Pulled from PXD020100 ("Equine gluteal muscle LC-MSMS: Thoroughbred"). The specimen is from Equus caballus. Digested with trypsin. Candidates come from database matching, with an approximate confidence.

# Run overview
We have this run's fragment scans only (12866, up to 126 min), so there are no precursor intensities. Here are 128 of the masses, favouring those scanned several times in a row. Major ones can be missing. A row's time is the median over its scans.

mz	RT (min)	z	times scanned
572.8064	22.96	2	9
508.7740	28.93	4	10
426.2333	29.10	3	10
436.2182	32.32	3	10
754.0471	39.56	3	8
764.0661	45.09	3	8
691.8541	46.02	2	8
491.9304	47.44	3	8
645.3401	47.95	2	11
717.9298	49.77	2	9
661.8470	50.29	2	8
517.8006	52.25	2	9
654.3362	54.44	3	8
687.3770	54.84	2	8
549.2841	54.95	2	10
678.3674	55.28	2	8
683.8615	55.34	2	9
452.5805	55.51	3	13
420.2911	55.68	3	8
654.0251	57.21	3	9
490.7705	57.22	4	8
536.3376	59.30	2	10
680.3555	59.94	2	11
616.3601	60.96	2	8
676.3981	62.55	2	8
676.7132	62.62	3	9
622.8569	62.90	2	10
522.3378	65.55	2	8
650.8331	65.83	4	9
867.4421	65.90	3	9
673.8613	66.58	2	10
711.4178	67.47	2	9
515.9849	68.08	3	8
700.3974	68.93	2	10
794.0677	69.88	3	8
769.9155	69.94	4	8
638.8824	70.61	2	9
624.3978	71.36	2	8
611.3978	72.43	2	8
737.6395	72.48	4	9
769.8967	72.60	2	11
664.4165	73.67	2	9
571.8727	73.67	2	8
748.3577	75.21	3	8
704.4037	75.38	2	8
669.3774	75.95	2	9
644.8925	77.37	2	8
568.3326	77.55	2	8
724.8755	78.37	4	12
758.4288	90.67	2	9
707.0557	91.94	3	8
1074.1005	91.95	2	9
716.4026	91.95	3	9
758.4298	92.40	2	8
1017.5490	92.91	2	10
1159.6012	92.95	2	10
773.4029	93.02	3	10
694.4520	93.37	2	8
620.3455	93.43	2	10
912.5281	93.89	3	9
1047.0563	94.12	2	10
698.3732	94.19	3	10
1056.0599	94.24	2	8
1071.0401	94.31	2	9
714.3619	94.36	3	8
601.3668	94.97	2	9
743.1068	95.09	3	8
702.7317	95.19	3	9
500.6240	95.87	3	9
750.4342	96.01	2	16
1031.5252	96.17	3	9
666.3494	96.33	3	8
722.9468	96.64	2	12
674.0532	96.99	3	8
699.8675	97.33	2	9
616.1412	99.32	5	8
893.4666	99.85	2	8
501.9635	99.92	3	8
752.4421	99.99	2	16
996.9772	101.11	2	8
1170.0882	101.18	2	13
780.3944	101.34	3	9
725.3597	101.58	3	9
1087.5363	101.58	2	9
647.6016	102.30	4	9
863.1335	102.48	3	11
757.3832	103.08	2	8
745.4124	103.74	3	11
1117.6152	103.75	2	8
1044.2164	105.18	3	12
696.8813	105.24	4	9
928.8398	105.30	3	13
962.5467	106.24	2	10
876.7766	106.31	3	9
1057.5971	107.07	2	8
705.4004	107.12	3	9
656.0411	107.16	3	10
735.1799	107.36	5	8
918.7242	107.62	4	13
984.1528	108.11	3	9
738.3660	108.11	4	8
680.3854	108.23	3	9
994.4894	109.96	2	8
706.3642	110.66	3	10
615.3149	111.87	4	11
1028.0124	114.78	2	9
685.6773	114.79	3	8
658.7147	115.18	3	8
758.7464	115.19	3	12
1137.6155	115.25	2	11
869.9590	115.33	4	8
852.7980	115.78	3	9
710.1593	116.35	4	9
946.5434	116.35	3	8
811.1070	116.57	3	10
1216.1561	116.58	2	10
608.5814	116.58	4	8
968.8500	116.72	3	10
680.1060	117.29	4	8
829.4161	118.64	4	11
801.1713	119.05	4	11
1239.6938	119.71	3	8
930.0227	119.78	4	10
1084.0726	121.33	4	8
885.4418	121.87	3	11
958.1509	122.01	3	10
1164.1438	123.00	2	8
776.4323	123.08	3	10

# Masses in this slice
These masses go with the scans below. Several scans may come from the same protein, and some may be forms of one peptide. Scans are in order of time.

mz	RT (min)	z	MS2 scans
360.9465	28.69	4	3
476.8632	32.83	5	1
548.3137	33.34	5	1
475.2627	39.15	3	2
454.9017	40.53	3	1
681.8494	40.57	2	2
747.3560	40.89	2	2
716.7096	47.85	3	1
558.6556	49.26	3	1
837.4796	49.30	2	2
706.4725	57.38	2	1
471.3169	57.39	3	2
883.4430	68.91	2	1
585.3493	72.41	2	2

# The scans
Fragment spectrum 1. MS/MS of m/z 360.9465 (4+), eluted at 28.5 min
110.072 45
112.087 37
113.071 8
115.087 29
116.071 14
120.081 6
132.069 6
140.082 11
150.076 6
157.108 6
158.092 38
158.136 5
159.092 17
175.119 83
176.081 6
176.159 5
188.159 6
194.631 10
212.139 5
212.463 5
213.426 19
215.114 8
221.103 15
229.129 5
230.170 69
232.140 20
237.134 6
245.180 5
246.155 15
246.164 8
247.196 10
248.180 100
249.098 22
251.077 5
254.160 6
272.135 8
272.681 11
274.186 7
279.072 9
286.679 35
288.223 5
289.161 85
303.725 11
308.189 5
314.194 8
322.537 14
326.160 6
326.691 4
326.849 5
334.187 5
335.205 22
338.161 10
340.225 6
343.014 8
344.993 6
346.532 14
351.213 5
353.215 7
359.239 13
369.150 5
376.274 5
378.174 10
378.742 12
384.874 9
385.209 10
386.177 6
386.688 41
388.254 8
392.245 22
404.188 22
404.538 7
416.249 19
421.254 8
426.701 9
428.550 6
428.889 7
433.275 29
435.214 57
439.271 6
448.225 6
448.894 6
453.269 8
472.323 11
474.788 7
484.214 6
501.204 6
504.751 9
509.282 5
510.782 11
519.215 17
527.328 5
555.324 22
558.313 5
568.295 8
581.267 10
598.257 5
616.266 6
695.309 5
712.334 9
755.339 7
Fragment matches:
y3 289.161
y1 175.119
intact tag 230.170
y8 2+ 435.214
y7 2+ 386.688
y1-NH3 158.092
immonium R-NH3 112.087
b2 2+ 286.679
b2-NH3 555.324
b3 2+ 335.205
y4 404.188
y2 232.140
b1 416.249
immonium W 159.092
y5 519.215
b6 3+ 346.532
b6-NH3 2+ 510.782
b7 3+ iso1 385.209
int. PPRDD 581.267
y7-NH3 2+ 378.174
y6 2+ 338.161
y9-NH3 2+ 504.751
y8-NH3 2+ 426.701
b7 3+ 384.874
b7-NH3 2+ 568.295
y2-NH3 215.114
a1 388.254
b5-NH3 2+ 453.269
y3-NH3 272.135
y7-NH3 755.339
y5-H2O 501.204
int. RP 254.160
int. PRDD 484.214
y1-H2O 157.108
y4-H2O 386.177
b5 3+ 308.189
int. RPP 351.213
int. PRDDGG 598.257
b3-NH3 2+ 326.691
Candidate sequences:
- (+229.16)-WRPPRDDGGR: 99%
From: Immunoglobulin-like and fibronectin type III domain-containing protein 1 (A0A3Q2HDI2)

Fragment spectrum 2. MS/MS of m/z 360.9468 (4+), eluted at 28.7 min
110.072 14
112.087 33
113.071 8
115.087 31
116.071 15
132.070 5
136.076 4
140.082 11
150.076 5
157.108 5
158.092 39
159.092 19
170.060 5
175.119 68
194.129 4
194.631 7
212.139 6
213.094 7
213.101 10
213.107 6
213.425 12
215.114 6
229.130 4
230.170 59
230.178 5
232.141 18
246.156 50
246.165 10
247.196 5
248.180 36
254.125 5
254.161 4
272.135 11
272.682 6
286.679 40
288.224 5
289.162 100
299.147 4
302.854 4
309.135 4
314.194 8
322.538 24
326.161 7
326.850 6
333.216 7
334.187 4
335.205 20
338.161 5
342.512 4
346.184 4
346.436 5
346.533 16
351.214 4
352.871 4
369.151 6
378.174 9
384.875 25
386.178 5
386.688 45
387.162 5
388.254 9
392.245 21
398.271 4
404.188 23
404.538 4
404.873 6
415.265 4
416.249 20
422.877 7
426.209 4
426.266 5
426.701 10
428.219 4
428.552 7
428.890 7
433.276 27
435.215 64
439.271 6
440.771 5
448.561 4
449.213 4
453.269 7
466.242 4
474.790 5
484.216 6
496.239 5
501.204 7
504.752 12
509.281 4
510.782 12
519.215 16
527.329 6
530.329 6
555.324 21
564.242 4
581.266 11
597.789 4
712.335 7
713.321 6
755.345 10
The same precursor as scan 1 and at about the same time. Recurring here: that scan's y1, y2, y3, y4, y5, y6 2+, y7 2+ and y8 2+.
Fragment matches:
y3 289.162
y1 175.119
y8 2+ 435.215
intact tag 230.170
y7 2+ 386.688
b2 2+ 286.679
y1-NH3 158.092
immonium R-NH3 112.087
b7 3+ 384.875
y4 404.188
b2-NH3 555.324
b1 416.249
b3 2+ 335.205
immonium W 159.092
y2 232.141
b6 3+ 346.533
y5 519.215
y9-NH3 2+ 504.752
b6-NH3 2+ 510.782
int. PPRDD 581.266
y3-NH3 272.135
y8-NH3 2+ 426.701
y7-NH3 755.345
y7-NH3 2+ 378.174
a1 388.254
b5-NH3 2+ 453.269
y5-H2O 501.204
int. PRDD 484.216
y2-NH3 215.114
y1-H2O 157.108
y4-H2O 386.178
y4-NH3 387.162
y6 2+ 338.161
int. PPRD 466.242
y8-H2O 2+ 426.209
int. RP 254.161
int. RPP 351.214
y9 3+ 342.512
Candidate sequences:
- (+229.16)-WRPPRDDGGR: 99%
From: Immunoglobulin-like and fibronectin type III domain-containing protein 1 (A0A3Q2HDI2)

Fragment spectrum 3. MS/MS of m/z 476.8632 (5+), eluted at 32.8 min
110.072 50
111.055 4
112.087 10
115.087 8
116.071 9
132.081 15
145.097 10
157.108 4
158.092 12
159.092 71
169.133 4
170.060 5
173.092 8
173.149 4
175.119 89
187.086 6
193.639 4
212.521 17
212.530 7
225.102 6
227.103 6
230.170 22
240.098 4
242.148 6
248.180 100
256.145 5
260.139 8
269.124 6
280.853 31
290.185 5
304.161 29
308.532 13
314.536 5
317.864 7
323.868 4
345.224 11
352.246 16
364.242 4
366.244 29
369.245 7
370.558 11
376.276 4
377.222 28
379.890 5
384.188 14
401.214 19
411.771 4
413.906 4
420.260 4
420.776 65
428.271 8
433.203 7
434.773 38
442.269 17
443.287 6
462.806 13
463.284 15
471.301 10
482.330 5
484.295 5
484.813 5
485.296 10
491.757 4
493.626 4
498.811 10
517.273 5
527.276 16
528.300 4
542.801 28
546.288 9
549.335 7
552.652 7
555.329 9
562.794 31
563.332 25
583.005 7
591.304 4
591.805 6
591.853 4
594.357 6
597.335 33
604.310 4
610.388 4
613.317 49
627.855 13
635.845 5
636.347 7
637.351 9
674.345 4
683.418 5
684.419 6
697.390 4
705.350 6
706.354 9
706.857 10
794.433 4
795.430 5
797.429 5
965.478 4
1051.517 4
Fragment matches:
y1 175.119
immonium W 159.092
immonium H 110.072
y11 2+ 613.317
b4 2+ 434.773
y5 597.335
y10 2+ 562.794
b3 2+ 366.244
y2 304.161
y6 2+ 377.222
intact tag 230.170
y3 401.214
y9 2+ 527.276
y3-NH3 384.188
y1-NH3 158.092
immonium R-NH3 112.087
b5 2+ 485.296
int. TA-CO 145.097
y12 2+ iso1 706.857
y12 2+ 706.354
int. TA 173.092
int. PE 227.103
b4 3+ 290.185
y8-NH3 965.478
y1-H2O 157.108
b5 3+ 323.868
y11-H2O 2+ 604.310
y8 2+ 491.757
Candidate sequences:
- (+229.16)-K(+229.16)GSHTWTAANDRPVPER: 99%
From: Immunoglobulin-like and fibronectin type III domain-containing protein 1 (A0A3Q2HDI2)

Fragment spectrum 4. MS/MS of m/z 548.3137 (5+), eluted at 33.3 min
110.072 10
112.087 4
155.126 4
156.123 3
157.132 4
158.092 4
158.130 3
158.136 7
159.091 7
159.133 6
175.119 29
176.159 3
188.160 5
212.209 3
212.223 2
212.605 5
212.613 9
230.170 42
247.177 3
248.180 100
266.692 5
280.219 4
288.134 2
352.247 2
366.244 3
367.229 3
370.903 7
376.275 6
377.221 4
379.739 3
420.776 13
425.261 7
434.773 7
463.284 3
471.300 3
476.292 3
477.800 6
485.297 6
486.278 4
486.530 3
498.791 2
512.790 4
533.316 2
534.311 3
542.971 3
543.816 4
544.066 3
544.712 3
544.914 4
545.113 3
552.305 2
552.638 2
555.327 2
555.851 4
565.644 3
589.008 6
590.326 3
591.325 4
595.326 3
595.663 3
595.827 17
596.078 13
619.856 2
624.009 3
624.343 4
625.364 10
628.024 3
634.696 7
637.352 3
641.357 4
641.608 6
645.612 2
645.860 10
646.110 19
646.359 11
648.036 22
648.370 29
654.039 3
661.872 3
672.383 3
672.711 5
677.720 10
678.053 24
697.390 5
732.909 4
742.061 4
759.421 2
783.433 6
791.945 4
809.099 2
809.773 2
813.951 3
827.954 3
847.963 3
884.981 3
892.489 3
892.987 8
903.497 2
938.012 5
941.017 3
Against scan 3, this peptide measures about 357.25 Da heavier. Recurring here: scan 3's b3 2+, b4 2+ and b5 2+. Shifted by that mass, divided by the ion's charge: that scan's y6 2+ to 555.851 (y7 2+ here), y11 2+ to 791.945 (y12 2+ here), y12 2+ to 884.981 (y13 2+ here).
Fragment matches:
intact tag 230.170
immonium H 110.072
immonium W 159.091
b4 2+ 434.773
y7 3+ 370.903
b5 2+ 485.297
y6 2+ 477.800
y12-NH3 2+ 783.433
y1 376.275
y2 2+ 266.692
y10-NH3 2+ 697.390
y11-NH3 2+ 732.909
y14 3+ iso1 624.343
immonium R-NH3 112.087
y12 2+ 791.945
parent-NH3 5+ 544.914
y7 2+ 555.851
b5-H2O 2+ 476.292
y13 2+ 884.981
y9-NH3 2+ 661.872
b12 2+ 892.489
b12 3+ iso1 595.663
y13 3+ 590.326
b3 2+ 366.244
y14 3+ 624.009
y4 2+ 379.739
b13 2+ 941.017
parent-H2O 5+ 544.712
parent-NH3 5+ iso1 545.113
b12 3+ 595.326
b7-H2O 2+ 619.856
Candidate sequences:
- (+229.16)-K(+229.16)GSHTWTAANDRPVPERK(+229.16): 99%
From: Immunoglobulin-like and fibronectin type III domain-containing protein 1 (A0A3Q2HDI2)

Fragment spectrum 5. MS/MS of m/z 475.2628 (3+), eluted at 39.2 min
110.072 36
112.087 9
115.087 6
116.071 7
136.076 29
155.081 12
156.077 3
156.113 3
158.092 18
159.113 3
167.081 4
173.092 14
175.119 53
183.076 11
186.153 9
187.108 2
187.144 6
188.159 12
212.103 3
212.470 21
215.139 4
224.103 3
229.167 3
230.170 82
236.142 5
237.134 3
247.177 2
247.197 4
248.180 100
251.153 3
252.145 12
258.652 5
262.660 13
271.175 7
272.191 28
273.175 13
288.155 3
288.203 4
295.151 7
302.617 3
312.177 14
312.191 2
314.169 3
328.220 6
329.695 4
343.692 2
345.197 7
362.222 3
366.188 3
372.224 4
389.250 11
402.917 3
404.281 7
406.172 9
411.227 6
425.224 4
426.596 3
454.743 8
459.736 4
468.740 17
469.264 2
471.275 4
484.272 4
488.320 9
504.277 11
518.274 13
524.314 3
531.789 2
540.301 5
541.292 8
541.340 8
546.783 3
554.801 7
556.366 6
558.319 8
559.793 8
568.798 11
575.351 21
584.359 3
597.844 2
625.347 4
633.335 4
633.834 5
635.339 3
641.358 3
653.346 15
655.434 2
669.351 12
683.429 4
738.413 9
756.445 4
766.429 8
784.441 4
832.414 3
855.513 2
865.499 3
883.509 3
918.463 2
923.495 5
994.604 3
Fragment matches:
intact tag 230.170
y1 175.119
immonium Y 136.076
y5 575.351
y1-NH3 158.092
b6 2+ 468.740
b7 2+ 518.274
b4-NH3 669.351
y3 389.250
b8 2+ 568.798
y6 738.413
immonium R-NH3 112.087
y4 488.320
b3 558.319
b8-H2O 2+ 559.793
b3-NH3 541.292
b1 345.197
y2-NH3 271.175
y9 2+ 540.301
y8 923.495
b6-H2O 2+ 459.736
y3-NH3 372.224
b5 2+ 425.224
y2 288.203
b2-NH3 484.272
b2 2+ 251.153
b5-NH3 832.414
int. SVT 288.155
y9-NH3 2+ 531.789
parent-H2O 3+ 469.264
b4 2+ 343.692
b6-H2O 918.463
Candidate sequences:
- (+229.16)-DRGQYSVTLR: 99%
From: Immunoglobulin-like and fibronectin type III domain-containing protein 1 (A0A3Q2HDI2)

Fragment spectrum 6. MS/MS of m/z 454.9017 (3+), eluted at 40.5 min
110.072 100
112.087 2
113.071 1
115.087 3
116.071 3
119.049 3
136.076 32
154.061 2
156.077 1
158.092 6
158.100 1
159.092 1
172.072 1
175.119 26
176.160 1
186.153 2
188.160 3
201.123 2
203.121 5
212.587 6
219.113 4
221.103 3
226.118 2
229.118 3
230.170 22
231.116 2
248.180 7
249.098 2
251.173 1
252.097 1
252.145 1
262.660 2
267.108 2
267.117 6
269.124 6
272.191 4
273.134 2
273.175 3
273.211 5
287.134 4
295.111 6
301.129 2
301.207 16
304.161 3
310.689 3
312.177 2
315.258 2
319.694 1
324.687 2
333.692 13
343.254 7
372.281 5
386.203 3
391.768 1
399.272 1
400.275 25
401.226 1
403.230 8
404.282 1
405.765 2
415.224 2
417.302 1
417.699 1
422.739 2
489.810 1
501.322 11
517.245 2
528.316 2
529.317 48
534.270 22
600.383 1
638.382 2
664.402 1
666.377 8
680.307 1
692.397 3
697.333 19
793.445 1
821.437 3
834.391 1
Fragment matches:
immonium H 110.072
b3 529.317
immonium Y 136.076
y1 175.119
b2 400.275
intact tag 230.170
y4 534.270
y5 697.333
b1 301.207
b4 2+ 333.692
a3 501.322
y3 403.230
b4 666.377
int. YM 295.111
y1-NH3 158.092
int. YM-CO 267.117
a2 372.281
int. MV-CO 203.121
a1 273.211
y2-NH3 287.134
y3-NH3 386.203
y2 304.161
int. VE 229.118
int. HY-CO 273.134
int. MV 231.116
int. EH-H2O 249.098
a4 638.382
b5 2+ 415.224
int. VE-CO 201.123
immonium R-NH3 112.087
b4-H2O 2+ 324.687
int. HY 301.129
int. EH 267.108
y4-NH3 517.245
y6 834.391
y5-NH3 680.307
y6 2+ 417.699
Candidate sequences:
- (+229.16)-AVEHYMVER: 99%
From: Immunoglobulin-like and fibronectin type III domain-containing protein 1 (A0A3Q2HDI2)

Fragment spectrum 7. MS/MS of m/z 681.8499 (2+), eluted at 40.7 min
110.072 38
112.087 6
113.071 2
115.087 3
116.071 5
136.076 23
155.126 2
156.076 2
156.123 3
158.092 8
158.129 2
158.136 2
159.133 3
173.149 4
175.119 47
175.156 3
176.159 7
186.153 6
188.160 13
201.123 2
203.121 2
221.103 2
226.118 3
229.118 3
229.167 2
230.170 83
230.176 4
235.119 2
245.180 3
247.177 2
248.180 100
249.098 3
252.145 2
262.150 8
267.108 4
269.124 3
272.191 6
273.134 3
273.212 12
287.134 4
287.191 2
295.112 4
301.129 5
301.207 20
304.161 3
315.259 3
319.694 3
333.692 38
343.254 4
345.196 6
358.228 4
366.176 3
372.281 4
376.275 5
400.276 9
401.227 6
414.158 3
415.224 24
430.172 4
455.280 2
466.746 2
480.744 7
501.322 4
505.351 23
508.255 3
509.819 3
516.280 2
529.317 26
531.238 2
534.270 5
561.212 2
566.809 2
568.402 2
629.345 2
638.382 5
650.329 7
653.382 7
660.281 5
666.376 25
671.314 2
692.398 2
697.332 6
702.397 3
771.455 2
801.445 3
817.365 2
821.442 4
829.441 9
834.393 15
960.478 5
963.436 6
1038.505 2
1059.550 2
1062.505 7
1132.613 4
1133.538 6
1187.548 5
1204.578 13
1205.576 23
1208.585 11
The same neutral mass as scan 6, in a different charge state and at about the same time. The peaks in common include scan 6's b4, b4 2+, b5 2+, y1, y2, y4, y5 and y6.
Fragment matches:
intact tag 230.170
y1 175.119
immonium H 110.072
b4 2+ 333.692
b3 529.317
b4 666.376
b5 2+ 415.224
immonium Y 136.076
b1 301.207
y6 834.393
a1 273.212
b5 829.441
b2 400.276
y1-NH3 158.092
y8 1062.505
b6 2+ 480.744
immonium R-NH3 112.087
y5 697.332
y7 963.436
b6 960.478
a4 638.382
int. HY 301.129
y4 534.270
a2 372.281
int. EHY 430.172
int. EH 267.108
y2-NH3 287.134
a3 501.322
int. YM 295.112
a5 801.445
y2 304.161
int. VE 229.118
int. HY-CO 273.134
int. VEH 366.176
int. EH-H2O 249.098
int. HYMV 531.238
b7 1059.550
int. VE-CO 201.123
int. EHYM 561.212
y6-NH3 817.365
Candidate sequences:
- (+229.16)-AVEHYMVER: 99%
From: Immunoglobulin-like and fibronectin type III domain-containing protein 1 (A0A3Q2HDI2)

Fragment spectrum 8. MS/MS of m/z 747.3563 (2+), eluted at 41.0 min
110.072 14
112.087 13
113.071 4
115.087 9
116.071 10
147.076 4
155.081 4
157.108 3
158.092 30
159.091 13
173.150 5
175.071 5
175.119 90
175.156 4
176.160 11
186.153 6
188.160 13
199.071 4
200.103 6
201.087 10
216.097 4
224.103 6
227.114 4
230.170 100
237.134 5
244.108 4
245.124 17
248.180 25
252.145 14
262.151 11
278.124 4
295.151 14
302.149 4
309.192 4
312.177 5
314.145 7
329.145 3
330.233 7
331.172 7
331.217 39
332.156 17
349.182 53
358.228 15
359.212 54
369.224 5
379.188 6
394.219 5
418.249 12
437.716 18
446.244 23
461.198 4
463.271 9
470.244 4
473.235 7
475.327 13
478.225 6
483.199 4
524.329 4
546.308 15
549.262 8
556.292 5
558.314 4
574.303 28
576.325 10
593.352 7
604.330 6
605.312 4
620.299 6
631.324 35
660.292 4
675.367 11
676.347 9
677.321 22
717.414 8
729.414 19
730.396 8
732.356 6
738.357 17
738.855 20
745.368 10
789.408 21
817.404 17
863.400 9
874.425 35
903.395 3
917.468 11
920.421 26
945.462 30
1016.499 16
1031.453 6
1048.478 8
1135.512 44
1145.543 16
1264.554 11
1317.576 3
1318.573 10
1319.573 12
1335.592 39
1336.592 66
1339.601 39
Fragment matches:
intact tag 230.170
y1 175.119
b1 359.212
y3 349.182
y11 1135.512
a1 331.217
b6 874.425
b4 631.324
y1-NH3 158.092
b7 945.462
b3 574.303
y9 920.421
b2 446.244
y7 677.321
a5 789.408
parent-NH3 2+ 738.855
y2-NH3 245.124
b5 817.404
parent-H2O 2+ 738.357
y3-NH3 332.156
b8 1016.499
b9 1145.543
a3 546.308
immonium W 159.091
immonium R-NH3 112.087
a2 418.249
y2 262.151
a7 917.468
int. AE 201.087
y8 863.400
y10 1048.478
y5 549.262
y3-H2O 331.172
y6 620.299
y4 478.225
int. GAA 200.103
y10-NH3 1031.453
int. SS 175.071
b3-H2O 556.292
y7-NH3 660.292
int. GW 244.108
int. SQ 216.097
int. SS-CO 147.076
y4-NH3 461.198
y9-NH3 903.395
y1-H2O 157.108
int. GAAE 329.145
Candidate sequences:
- (+229.16)-ESQGWGAAESSR: 99%
From: Immunoglobulin-like and fibronectin type III domain-containing protein 1 (A0A3Q2HDI2)

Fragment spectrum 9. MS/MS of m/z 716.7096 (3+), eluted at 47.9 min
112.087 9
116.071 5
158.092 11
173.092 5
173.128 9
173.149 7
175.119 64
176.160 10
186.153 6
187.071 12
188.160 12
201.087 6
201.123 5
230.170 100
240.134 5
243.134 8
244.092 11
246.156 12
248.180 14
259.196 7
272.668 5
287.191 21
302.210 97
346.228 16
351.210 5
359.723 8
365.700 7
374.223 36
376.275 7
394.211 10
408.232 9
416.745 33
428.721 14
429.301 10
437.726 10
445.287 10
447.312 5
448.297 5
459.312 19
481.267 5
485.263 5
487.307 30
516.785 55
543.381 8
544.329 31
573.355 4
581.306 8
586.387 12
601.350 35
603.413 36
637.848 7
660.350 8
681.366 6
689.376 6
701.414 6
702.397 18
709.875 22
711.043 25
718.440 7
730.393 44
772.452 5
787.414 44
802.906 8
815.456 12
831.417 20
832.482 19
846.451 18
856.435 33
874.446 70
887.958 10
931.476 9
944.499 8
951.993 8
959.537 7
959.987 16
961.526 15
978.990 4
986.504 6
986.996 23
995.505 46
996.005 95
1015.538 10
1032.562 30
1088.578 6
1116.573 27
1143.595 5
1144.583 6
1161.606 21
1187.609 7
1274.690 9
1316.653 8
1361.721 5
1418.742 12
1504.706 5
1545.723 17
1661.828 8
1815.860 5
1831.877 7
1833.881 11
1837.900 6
Fragment matches:
intact tag 230.170
y3 2+ 302.210
b8 874.446
y1 175.119
y7 2+ 516.785
b7 787.414
b6 730.393
b2 374.223
y3 603.413
b5 601.350
b8-H2O 856.435
y5 2+ 416.745
b4 544.329
b3 487.307
y7 1032.562
b10 1116.573
parent-NH3 3+ 711.043
y11 2+ 709.875
y8 1161.606
b1 287.191
y14 2+ 831.417
a3 459.312
y5 832.482
a6 702.397
a8 846.451
b14 1545.723
a2 346.228
y6 961.526
y11 1418.742
y2 246.156
y5-NH3 815.456
y3-NH3 586.387
int. GE 187.071
int. EN 244.092
y1-NH3 158.092
int. K(+229.16)A 429.301
y7-NH3 1015.538
y15 2+ 887.958
y9 1274.690
immonium R-NH3 112.087
int. SL-CO 173.128
y5-NH3 2+ 408.232
y16 2+ 931.476
b12 1316.653
b15 2+ 951.993
y8 2+ 581.306
int. LE 243.134
y13 2+ 802.906
y4 2+ 359.723
y6-NH3 944.499
y14 1661.828
b11 1187.609
a1 259.196
y9 2+ 637.848
y4 718.440
int. EA 201.087
y8-NH3 1144.583
y4-NH3 701.414
y10 2+ 681.366
a10 1088.578
y6 2+ 481.267
y8-H2O 1143.595
int. EA-CO 173.092
y10 1361.721
y4-NH3 2+ 351.210
int. SL 201.123
b16-NH3 2+ 978.990
a5 573.355
Candidate sequences:
- (+229.16)-GSLGGEGSLEAENDK(+229.16)AR: 99%
From: Immunoglobulin-like and fibronectin type III domain-containing protein 1 (A0A3Q2HDI2)

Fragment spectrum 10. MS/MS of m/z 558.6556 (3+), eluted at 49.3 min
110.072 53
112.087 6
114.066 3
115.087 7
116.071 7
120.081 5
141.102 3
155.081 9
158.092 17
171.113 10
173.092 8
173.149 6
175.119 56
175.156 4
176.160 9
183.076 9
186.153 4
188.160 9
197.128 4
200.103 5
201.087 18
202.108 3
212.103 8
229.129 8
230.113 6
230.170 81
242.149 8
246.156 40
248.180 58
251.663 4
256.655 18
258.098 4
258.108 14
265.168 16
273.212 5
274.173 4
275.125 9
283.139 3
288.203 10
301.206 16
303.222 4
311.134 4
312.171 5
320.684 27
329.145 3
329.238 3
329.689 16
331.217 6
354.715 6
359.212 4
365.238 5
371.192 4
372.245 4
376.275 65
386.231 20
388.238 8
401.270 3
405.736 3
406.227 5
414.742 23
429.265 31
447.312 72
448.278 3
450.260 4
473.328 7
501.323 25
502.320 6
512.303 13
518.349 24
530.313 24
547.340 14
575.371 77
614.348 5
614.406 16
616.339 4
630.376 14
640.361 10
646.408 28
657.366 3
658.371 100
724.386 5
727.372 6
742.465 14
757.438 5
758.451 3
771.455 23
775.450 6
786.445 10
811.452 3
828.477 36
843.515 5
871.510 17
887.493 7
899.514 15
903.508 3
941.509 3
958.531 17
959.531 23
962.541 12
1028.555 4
Fragment matches:
b4 658.371
intact tag 230.170
y4 575.371
y2 447.312
y1 376.275
b6 828.477
b2 429.265
y5 646.408
y3-NH3 501.323
b3 530.313
y3 518.349
b5 771.455
y7-H2O 2+ 414.742
int. AE 201.087
b1 301.206
b7 899.514
a4 630.376
int. GAE 258.108
b3-H2O 512.303
int. LG 171.113
b4-H2O 640.361
int. AE-H2O 183.076
int. QL 242.149
int. QT-H2O 212.103
int. AE-CO 173.092
a3 502.320
int. QT 230.113
y6 775.450
int. AGA 200.103
y6-H2O 757.438
a1 273.212
y11-H2O 2+ 614.348
b8 1028.555
int. LGAE 371.192
b6-NH3 811.452
a2 401.270
int. GAEA 329.145
y8 903.508
Candidate sequences:
- (+229.16)-AQTQLGAEAGAAK(+229.16): 99%
From: Immunoglobulin-like and fibronectin type III domain-containing protein 1 (A0A3Q2HDI2)

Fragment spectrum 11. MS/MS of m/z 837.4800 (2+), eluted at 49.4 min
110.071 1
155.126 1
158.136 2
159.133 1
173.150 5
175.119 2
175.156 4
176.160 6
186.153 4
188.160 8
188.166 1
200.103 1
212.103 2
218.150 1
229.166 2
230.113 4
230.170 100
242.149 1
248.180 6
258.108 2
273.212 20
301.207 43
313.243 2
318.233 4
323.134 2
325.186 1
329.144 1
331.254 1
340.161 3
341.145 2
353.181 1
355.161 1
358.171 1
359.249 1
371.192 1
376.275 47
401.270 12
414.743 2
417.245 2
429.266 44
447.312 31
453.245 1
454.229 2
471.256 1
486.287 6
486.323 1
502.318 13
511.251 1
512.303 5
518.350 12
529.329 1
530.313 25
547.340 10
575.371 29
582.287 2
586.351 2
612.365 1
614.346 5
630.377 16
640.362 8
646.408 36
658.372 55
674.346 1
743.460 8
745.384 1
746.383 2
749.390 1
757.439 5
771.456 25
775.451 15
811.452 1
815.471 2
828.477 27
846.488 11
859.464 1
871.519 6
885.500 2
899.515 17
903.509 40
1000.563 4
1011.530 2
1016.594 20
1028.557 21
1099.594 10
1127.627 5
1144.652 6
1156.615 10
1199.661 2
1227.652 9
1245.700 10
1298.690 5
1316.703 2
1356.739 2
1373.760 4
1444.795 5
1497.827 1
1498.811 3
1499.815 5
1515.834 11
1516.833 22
The same neutral mass as scan 10, at another charge and at about the same time. Shared peaks include scan 10's b8, y1, y2, y3, y4, y5, y6 and y8.
Fragment matches:
intact tag 230.170
b4 658.372
y1 376.275
b2 429.266
b1 301.207
y8 903.509
y5 646.408
y2 447.312
y4 575.371
b6 828.477
b5 771.456
b3 530.313
b8 1028.557
a1 273.212
y9 1016.594
b7 899.515
a4 630.377
y6 775.451
a3 502.318
a2 401.270
y3 518.350
y7 846.488
y11 1245.700
b9 1099.594
b10 1156.615
b11 1227.652
b4-H2O 640.362
a5 743.460
a7 871.519
y10 1144.652
y10-NH3 1127.627
b12 1298.690
b3-H2O 512.303
y11-H2O 2+ 614.346
y6-H2O 757.439
int. QT 230.113
a8 1000.563
y12 1373.760
int. QTQ-H2O 340.161
y12-NH3 1356.739
int. QT-H2O 212.103
a11 1199.661
y8-H2O 885.500
int. GAE 258.108
b8-NH3 1011.530
y7-H2O 2+ 414.743
int. QTQ 358.171
int. GAEA 329.144
int. AGA 200.103
b6-NH3 811.452
int. QTQL 471.256
int. LGAE 371.192
y1-NH3 359.249
int. QL 242.149
Candidate sequences:
- (+229.16)-AQTQLGAEAGAAK(+229.16): 99%
From: Immunoglobulin-like and fibronectin type III domain-containing protein 1 (A0A3Q2HDI2)

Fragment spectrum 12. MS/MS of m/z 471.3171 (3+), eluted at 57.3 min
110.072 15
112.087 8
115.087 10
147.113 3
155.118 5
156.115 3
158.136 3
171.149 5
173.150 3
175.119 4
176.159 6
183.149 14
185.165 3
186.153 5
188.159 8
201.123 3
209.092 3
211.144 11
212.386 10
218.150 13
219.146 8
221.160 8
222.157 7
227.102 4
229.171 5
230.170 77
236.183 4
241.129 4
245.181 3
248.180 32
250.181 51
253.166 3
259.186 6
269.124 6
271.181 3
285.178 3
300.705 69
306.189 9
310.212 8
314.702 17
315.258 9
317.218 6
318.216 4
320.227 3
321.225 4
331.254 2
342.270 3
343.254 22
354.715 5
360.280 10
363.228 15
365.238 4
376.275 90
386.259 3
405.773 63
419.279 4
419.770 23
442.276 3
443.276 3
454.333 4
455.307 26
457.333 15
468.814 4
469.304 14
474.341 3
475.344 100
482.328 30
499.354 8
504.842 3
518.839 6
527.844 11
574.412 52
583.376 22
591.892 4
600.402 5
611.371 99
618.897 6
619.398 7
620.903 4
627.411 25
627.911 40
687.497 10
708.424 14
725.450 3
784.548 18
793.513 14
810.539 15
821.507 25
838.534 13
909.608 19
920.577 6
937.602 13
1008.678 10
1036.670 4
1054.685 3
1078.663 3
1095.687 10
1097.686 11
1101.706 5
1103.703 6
Fragment matches:
y2 475.344
b3-NH3 611.371
y1 376.275
intact tag 230.170
y3 574.412
b2 2+ 250.181
b2-NH3 482.328
b5-NH3 821.507
b5 2+ 419.770
b1 343.254
a6 909.608
y5 784.548
b3 2+ 314.702
b4 2+ 363.228
a5 810.539
y2-H2O 457.333
b4-NH3 708.424
b6 2+ 469.304
int. PL-CO 183.149
b5 838.534
b6 937.602
int. PL 211.144
y4 687.497
a7 1008.678
b3-NH3 2+ 306.189
a1 315.258
int. PLV 310.212
immonium R-NH3 112.087
b2 499.354
b7 2+ 518.839
b6-NH3 920.577
b4-NH3 2+ 354.715
a3 600.402
b7 1036.670
int. EP 227.102
int. EP-H2O 209.092
b4 725.450
Candidate sequences:
- (+229.16)-LREPLVVK(+229.16): 99%
From: Immunoglobulin-like and fibronectin type III domain-containing protein 1 (A0A3Q2HDI2)

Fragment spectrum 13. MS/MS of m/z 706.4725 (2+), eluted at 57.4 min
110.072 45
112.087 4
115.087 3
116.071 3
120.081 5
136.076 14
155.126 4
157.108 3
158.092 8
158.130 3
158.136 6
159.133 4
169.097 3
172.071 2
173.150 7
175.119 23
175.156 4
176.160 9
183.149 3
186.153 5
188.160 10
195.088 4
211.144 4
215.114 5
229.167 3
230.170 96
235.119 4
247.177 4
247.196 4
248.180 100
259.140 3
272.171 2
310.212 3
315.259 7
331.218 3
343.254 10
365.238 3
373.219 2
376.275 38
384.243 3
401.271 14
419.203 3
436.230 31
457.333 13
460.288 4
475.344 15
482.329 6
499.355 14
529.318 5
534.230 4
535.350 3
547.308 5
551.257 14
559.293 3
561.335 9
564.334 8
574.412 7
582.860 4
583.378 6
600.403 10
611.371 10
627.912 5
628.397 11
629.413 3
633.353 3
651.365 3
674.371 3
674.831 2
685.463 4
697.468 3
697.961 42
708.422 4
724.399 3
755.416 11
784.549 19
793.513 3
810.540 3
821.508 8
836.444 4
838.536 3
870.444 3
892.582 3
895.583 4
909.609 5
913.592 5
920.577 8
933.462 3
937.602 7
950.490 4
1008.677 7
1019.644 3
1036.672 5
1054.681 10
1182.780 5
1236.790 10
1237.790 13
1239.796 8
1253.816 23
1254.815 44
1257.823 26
Same neutral mass as scan 12, at another charge and at about the same time. The peaks in common include scan 12's b2, b5, b6, b7, y1, y2, y3 and y5.
Fragment matches:
intact tag 230.170
parent-NH3 2+ 697.961
y1 376.275
y5 784.549
y2 475.344
b2 499.355
y2-H2O 457.333
b3 628.397
b3-NH3 611.371
b1 343.254
a3 600.403
b6-NH3 920.577
b5-NH3 821.508
a7 1008.677
a1 315.259
b6 937.602
y3 574.412
b2-NH3 482.329
a6 909.609
b7 1036.672
y6 913.592
immonium R-NH3 112.087
y6-H2O 895.583
b4-NH3 708.422
b7-NH3 1019.644
a5 810.540
int. PLV 310.212
b5 838.536
parent-H2O 2+ 697.468
y7 2+ 535.350
Candidate sequences:
- (+229.16)-LREPLVVK(+229.16): 99%
From: Immunoglobulin-like and fibronectin type III domain-containing protein 1 (A0A3Q2HDI2)

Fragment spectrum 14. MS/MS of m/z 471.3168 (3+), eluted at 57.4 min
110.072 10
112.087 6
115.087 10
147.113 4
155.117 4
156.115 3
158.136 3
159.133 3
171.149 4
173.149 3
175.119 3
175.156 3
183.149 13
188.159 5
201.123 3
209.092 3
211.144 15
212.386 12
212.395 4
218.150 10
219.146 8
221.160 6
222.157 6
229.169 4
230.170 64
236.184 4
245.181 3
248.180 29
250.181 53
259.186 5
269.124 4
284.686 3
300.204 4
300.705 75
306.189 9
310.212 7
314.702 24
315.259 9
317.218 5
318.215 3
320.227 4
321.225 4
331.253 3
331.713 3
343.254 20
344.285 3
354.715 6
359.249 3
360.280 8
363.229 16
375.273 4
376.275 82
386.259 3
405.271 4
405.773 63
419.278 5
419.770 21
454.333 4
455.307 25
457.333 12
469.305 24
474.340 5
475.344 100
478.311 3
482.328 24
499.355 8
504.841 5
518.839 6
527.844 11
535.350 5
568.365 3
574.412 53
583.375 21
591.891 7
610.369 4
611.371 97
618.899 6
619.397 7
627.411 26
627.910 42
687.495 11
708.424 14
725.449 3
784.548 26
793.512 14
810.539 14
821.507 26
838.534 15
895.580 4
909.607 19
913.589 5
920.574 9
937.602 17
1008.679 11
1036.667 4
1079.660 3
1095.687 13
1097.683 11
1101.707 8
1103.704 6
The same precursor as scan 12 and at about the same time. Recurring here: scan 12's b6 2+, b7, b7 2+, y1, y2, y3, y4 and y5.
Fragment matches:
y2 475.344
b3-NH3 611.371
y1 376.275
intact tag 230.170
b2 2+ 250.181
y3 574.412
y5 784.548
b5-NH3 821.507
b3 2+ 314.702
b6 2+ 469.305
b2-NH3 482.328
b5 2+ 419.770
b1 343.254
a6 909.607
b6 937.602
b4 2+ 363.229
b5 838.534
int. PL 211.144
b4-NH3 708.424
a5 810.539
int. PL-CO 183.149
y2-H2O 457.333
a7 1008.679
y4 687.495
a1 315.259
b3-NH3 2+ 306.189
b6-NH3 920.574
b2 499.355
int. PLV 310.212
b4-NH3 2+ 354.715
immonium R-NH3 112.087
b7 2+ 518.839
y6 913.589
y7 2+ 535.350
b7 1036.667
y6-H2O 895.580
b4 725.449
y1-NH3 359.249
Candidate sequences:
- (+229.16)-LREPLVVK(+229.16): 99%
From: Immunoglobulin-like and fibronectin type III domain-containing protein 1 (A0A3Q2HDI2)

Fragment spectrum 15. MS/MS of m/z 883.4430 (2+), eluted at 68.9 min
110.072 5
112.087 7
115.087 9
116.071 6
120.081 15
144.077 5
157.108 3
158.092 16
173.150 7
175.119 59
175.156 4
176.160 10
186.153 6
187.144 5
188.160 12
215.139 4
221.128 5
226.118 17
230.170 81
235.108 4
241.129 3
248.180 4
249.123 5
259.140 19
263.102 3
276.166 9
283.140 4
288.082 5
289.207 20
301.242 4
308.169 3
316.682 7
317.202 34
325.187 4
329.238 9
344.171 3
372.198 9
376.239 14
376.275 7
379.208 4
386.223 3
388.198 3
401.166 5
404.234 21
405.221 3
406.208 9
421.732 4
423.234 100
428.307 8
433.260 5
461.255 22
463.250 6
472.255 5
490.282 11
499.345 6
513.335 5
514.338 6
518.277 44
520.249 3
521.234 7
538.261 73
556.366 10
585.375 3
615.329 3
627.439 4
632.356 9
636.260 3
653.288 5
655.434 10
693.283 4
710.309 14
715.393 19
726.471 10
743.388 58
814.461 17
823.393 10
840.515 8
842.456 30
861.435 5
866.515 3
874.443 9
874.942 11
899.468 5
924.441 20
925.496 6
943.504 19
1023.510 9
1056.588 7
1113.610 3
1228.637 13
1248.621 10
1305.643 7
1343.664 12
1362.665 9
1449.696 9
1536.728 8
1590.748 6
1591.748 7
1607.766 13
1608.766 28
Fragment matches:
y3 423.234
intact tag 230.170
y4 538.261
y1 175.119
b6 743.388
b4 518.277
b1 317.202
b7 842.456
b3 461.255
b2 404.234
a1 289.207
y8 924.441
b8 943.504
y2-NH3 259.140
a6 715.393
int. PQ 226.118
a7 814.461
y1-NH3 158.092
immonium F 120.081
a2 376.239
y6 710.309
b11 1228.637
b12 1343.664
parent-NH3 2+ 874.942
a4 490.282
y11 1248.621
y7 823.393
y9 1023.510
y14 1449.696
y2 276.166
parent-H2O 2+ 874.443
y13 1362.665
y3-NH3 406.208
y4-NH3 521.234
b9 1056.588
immonium R-NH3 112.087
y12 1305.643
b8-H2O 925.496
int. FT 249.123
int. GDD 288.082
a3 433.260
y5 653.288
int. TL-CO 187.144
int. FT-CO 221.128
int. LGDD 401.166
int. GPQ 283.140
int. DF-CO 235.108
int. PQV 325.187
int. TL 215.139
y6-NH3 693.283
b5 615.329
b2-H2O 386.223
int. DF 263.102
y3-H2O 405.221
y5-NH3 636.260
b10 1113.610
y1-H2O 157.108
y4-H2O 520.249
Candidate sequences:
- (+229.16)-SSGGPQVTLGDDFTR: 99%
From: Immunoglobulin-like and fibronectin type III domain-containing protein 1 (A0A3Q2HDI2)

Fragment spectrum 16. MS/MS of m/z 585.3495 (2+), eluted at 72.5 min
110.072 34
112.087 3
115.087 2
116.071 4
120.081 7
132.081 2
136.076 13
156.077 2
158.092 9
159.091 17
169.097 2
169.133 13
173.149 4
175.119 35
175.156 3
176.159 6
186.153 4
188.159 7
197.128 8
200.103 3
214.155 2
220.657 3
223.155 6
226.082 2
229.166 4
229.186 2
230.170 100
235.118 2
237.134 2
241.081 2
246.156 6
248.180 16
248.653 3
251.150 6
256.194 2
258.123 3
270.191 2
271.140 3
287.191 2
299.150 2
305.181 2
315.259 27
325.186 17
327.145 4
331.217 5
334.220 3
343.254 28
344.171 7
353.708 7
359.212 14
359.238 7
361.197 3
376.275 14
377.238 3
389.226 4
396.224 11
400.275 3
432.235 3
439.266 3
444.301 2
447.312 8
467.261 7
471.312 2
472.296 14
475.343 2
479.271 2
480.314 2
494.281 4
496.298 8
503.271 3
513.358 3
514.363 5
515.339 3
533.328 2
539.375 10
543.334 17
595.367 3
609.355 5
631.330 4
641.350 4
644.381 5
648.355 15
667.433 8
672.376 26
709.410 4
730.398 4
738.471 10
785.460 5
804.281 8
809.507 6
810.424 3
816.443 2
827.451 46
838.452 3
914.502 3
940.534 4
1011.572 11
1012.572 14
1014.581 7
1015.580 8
Fragment matches:
intact tag 230.170
y7 827.451
y1 175.119
b1 343.254
a1 315.259
immonium W 159.091
int. PVQ 325.186
int. PVQA 396.224
b3 539.375
b5 738.471
y1-NH3 158.092
b4 667.433
y2-NH3 344.171
int. PVQAA 467.261
b6 809.507
y5 631.330
y6 730.398
y4 503.271
y7-NH3 810.424
immonium R-NH3 112.087
y3 432.235
int. QAA 271.140
y2 361.197
Candidate sequences:
- (+229.16)-LPVQAAWR: 99%
From: Immunoglobulin-like and fibronectin type III domain-containing protein 1 (A0A3Q2HDI2)

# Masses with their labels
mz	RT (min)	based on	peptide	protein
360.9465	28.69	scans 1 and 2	(+229.16)-WRPPRDDGGR	Immunoglobulin-like and fibronectin type III domain-containing protein 1 (A0A3Q2HDI2)
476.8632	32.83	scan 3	(+229.16)-K(+229.16)GSHTWTAANDRPVPER	Immunoglobulin-like and fibronectin type III domain-containing protein 1 (A0A3Q2HDI2)
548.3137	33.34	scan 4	(+229.16)-K(+229.16)GSHTWTAANDRPVPERK(+229.16)	Immunoglobulin-like and fibronectin type III domain-containing protein 1 (A0A3Q2HDI2)
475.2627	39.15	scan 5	(+229.16)-DRGQYSVTLR	Immunoglobulin-like and fibronectin type III domain-containing protein 1 (A0A3Q2HDI2)
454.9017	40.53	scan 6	(+229.16)-AVEHYMVER	Immunoglobulin-like and fibronectin type III domain-containing protein 1 (A0A3Q2HDI2)
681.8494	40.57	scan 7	(+229.16)-AVEHYMVER	Immunoglobulin-like and fibronectin type III domain-containing protein 1 (A0A3Q2HDI2)
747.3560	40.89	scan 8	(+229.16)-ESQGWGAAESSR	Immunoglobulin-like and fibronectin type III domain-containing protein 1 (A0A3Q2HDI2)
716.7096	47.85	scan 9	(+229.16)-GSLGGEGSLEAENDK(+229.16)AR	Immunoglobulin-like and fibronectin type III domain-containing protein 1 (A0A3Q2HDI2)
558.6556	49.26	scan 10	(+229.16)-AQTQLGAEAGAAK(+229.16)	Immunoglobulin-like and fibronectin type III domain-containing protein 1 (A0A3Q2HDI2)
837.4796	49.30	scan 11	(+229.16)-AQTQLGAEAGAAK(+229.16)	Immunoglobulin-like and fibronectin type III domain-containing protein 1 (A0A3Q2HDI2)
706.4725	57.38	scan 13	(+229.16)-LREPLVVK(+229.16)	Immunoglobulin-like and fibronectin type III domain-containing protein 1 (A0A3Q2HDI2)
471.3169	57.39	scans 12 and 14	(+229.16)-LREPLVVK(+229.16)	Immunoglobulin-like and fibronectin type III domain-containing protein 1 (A0A3Q2HDI2)
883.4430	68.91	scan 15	(+229.16)-SSGGPQVTLGDDFTR	Immunoglobulin-like and fibronectin type III domain-containing protein 1 (A0A3Q2HDI2)
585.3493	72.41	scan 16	(+229.16)-LPVQAAWR	Immunoglobulin-like and fibronectin type III domain-containing protein 1 (A0A3Q2HDI2)

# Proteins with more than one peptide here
- Scans 1, 2, 3, 4, 5, 6, 7, 8, 9, 10, 11, 12, 13, 14, 15 and 16: 11 peptides of Immunoglobulin-like and fibronectin type III domain-containing protein 1 (A0A3Q2HDI2). These scans cover residues 1707-1723, 1730-1741, 1753-1765, 1948-1955, 1970-1977, 1987-2001, 2011-2020, 2059-2077 and 2179-2196 of its 2645 residues.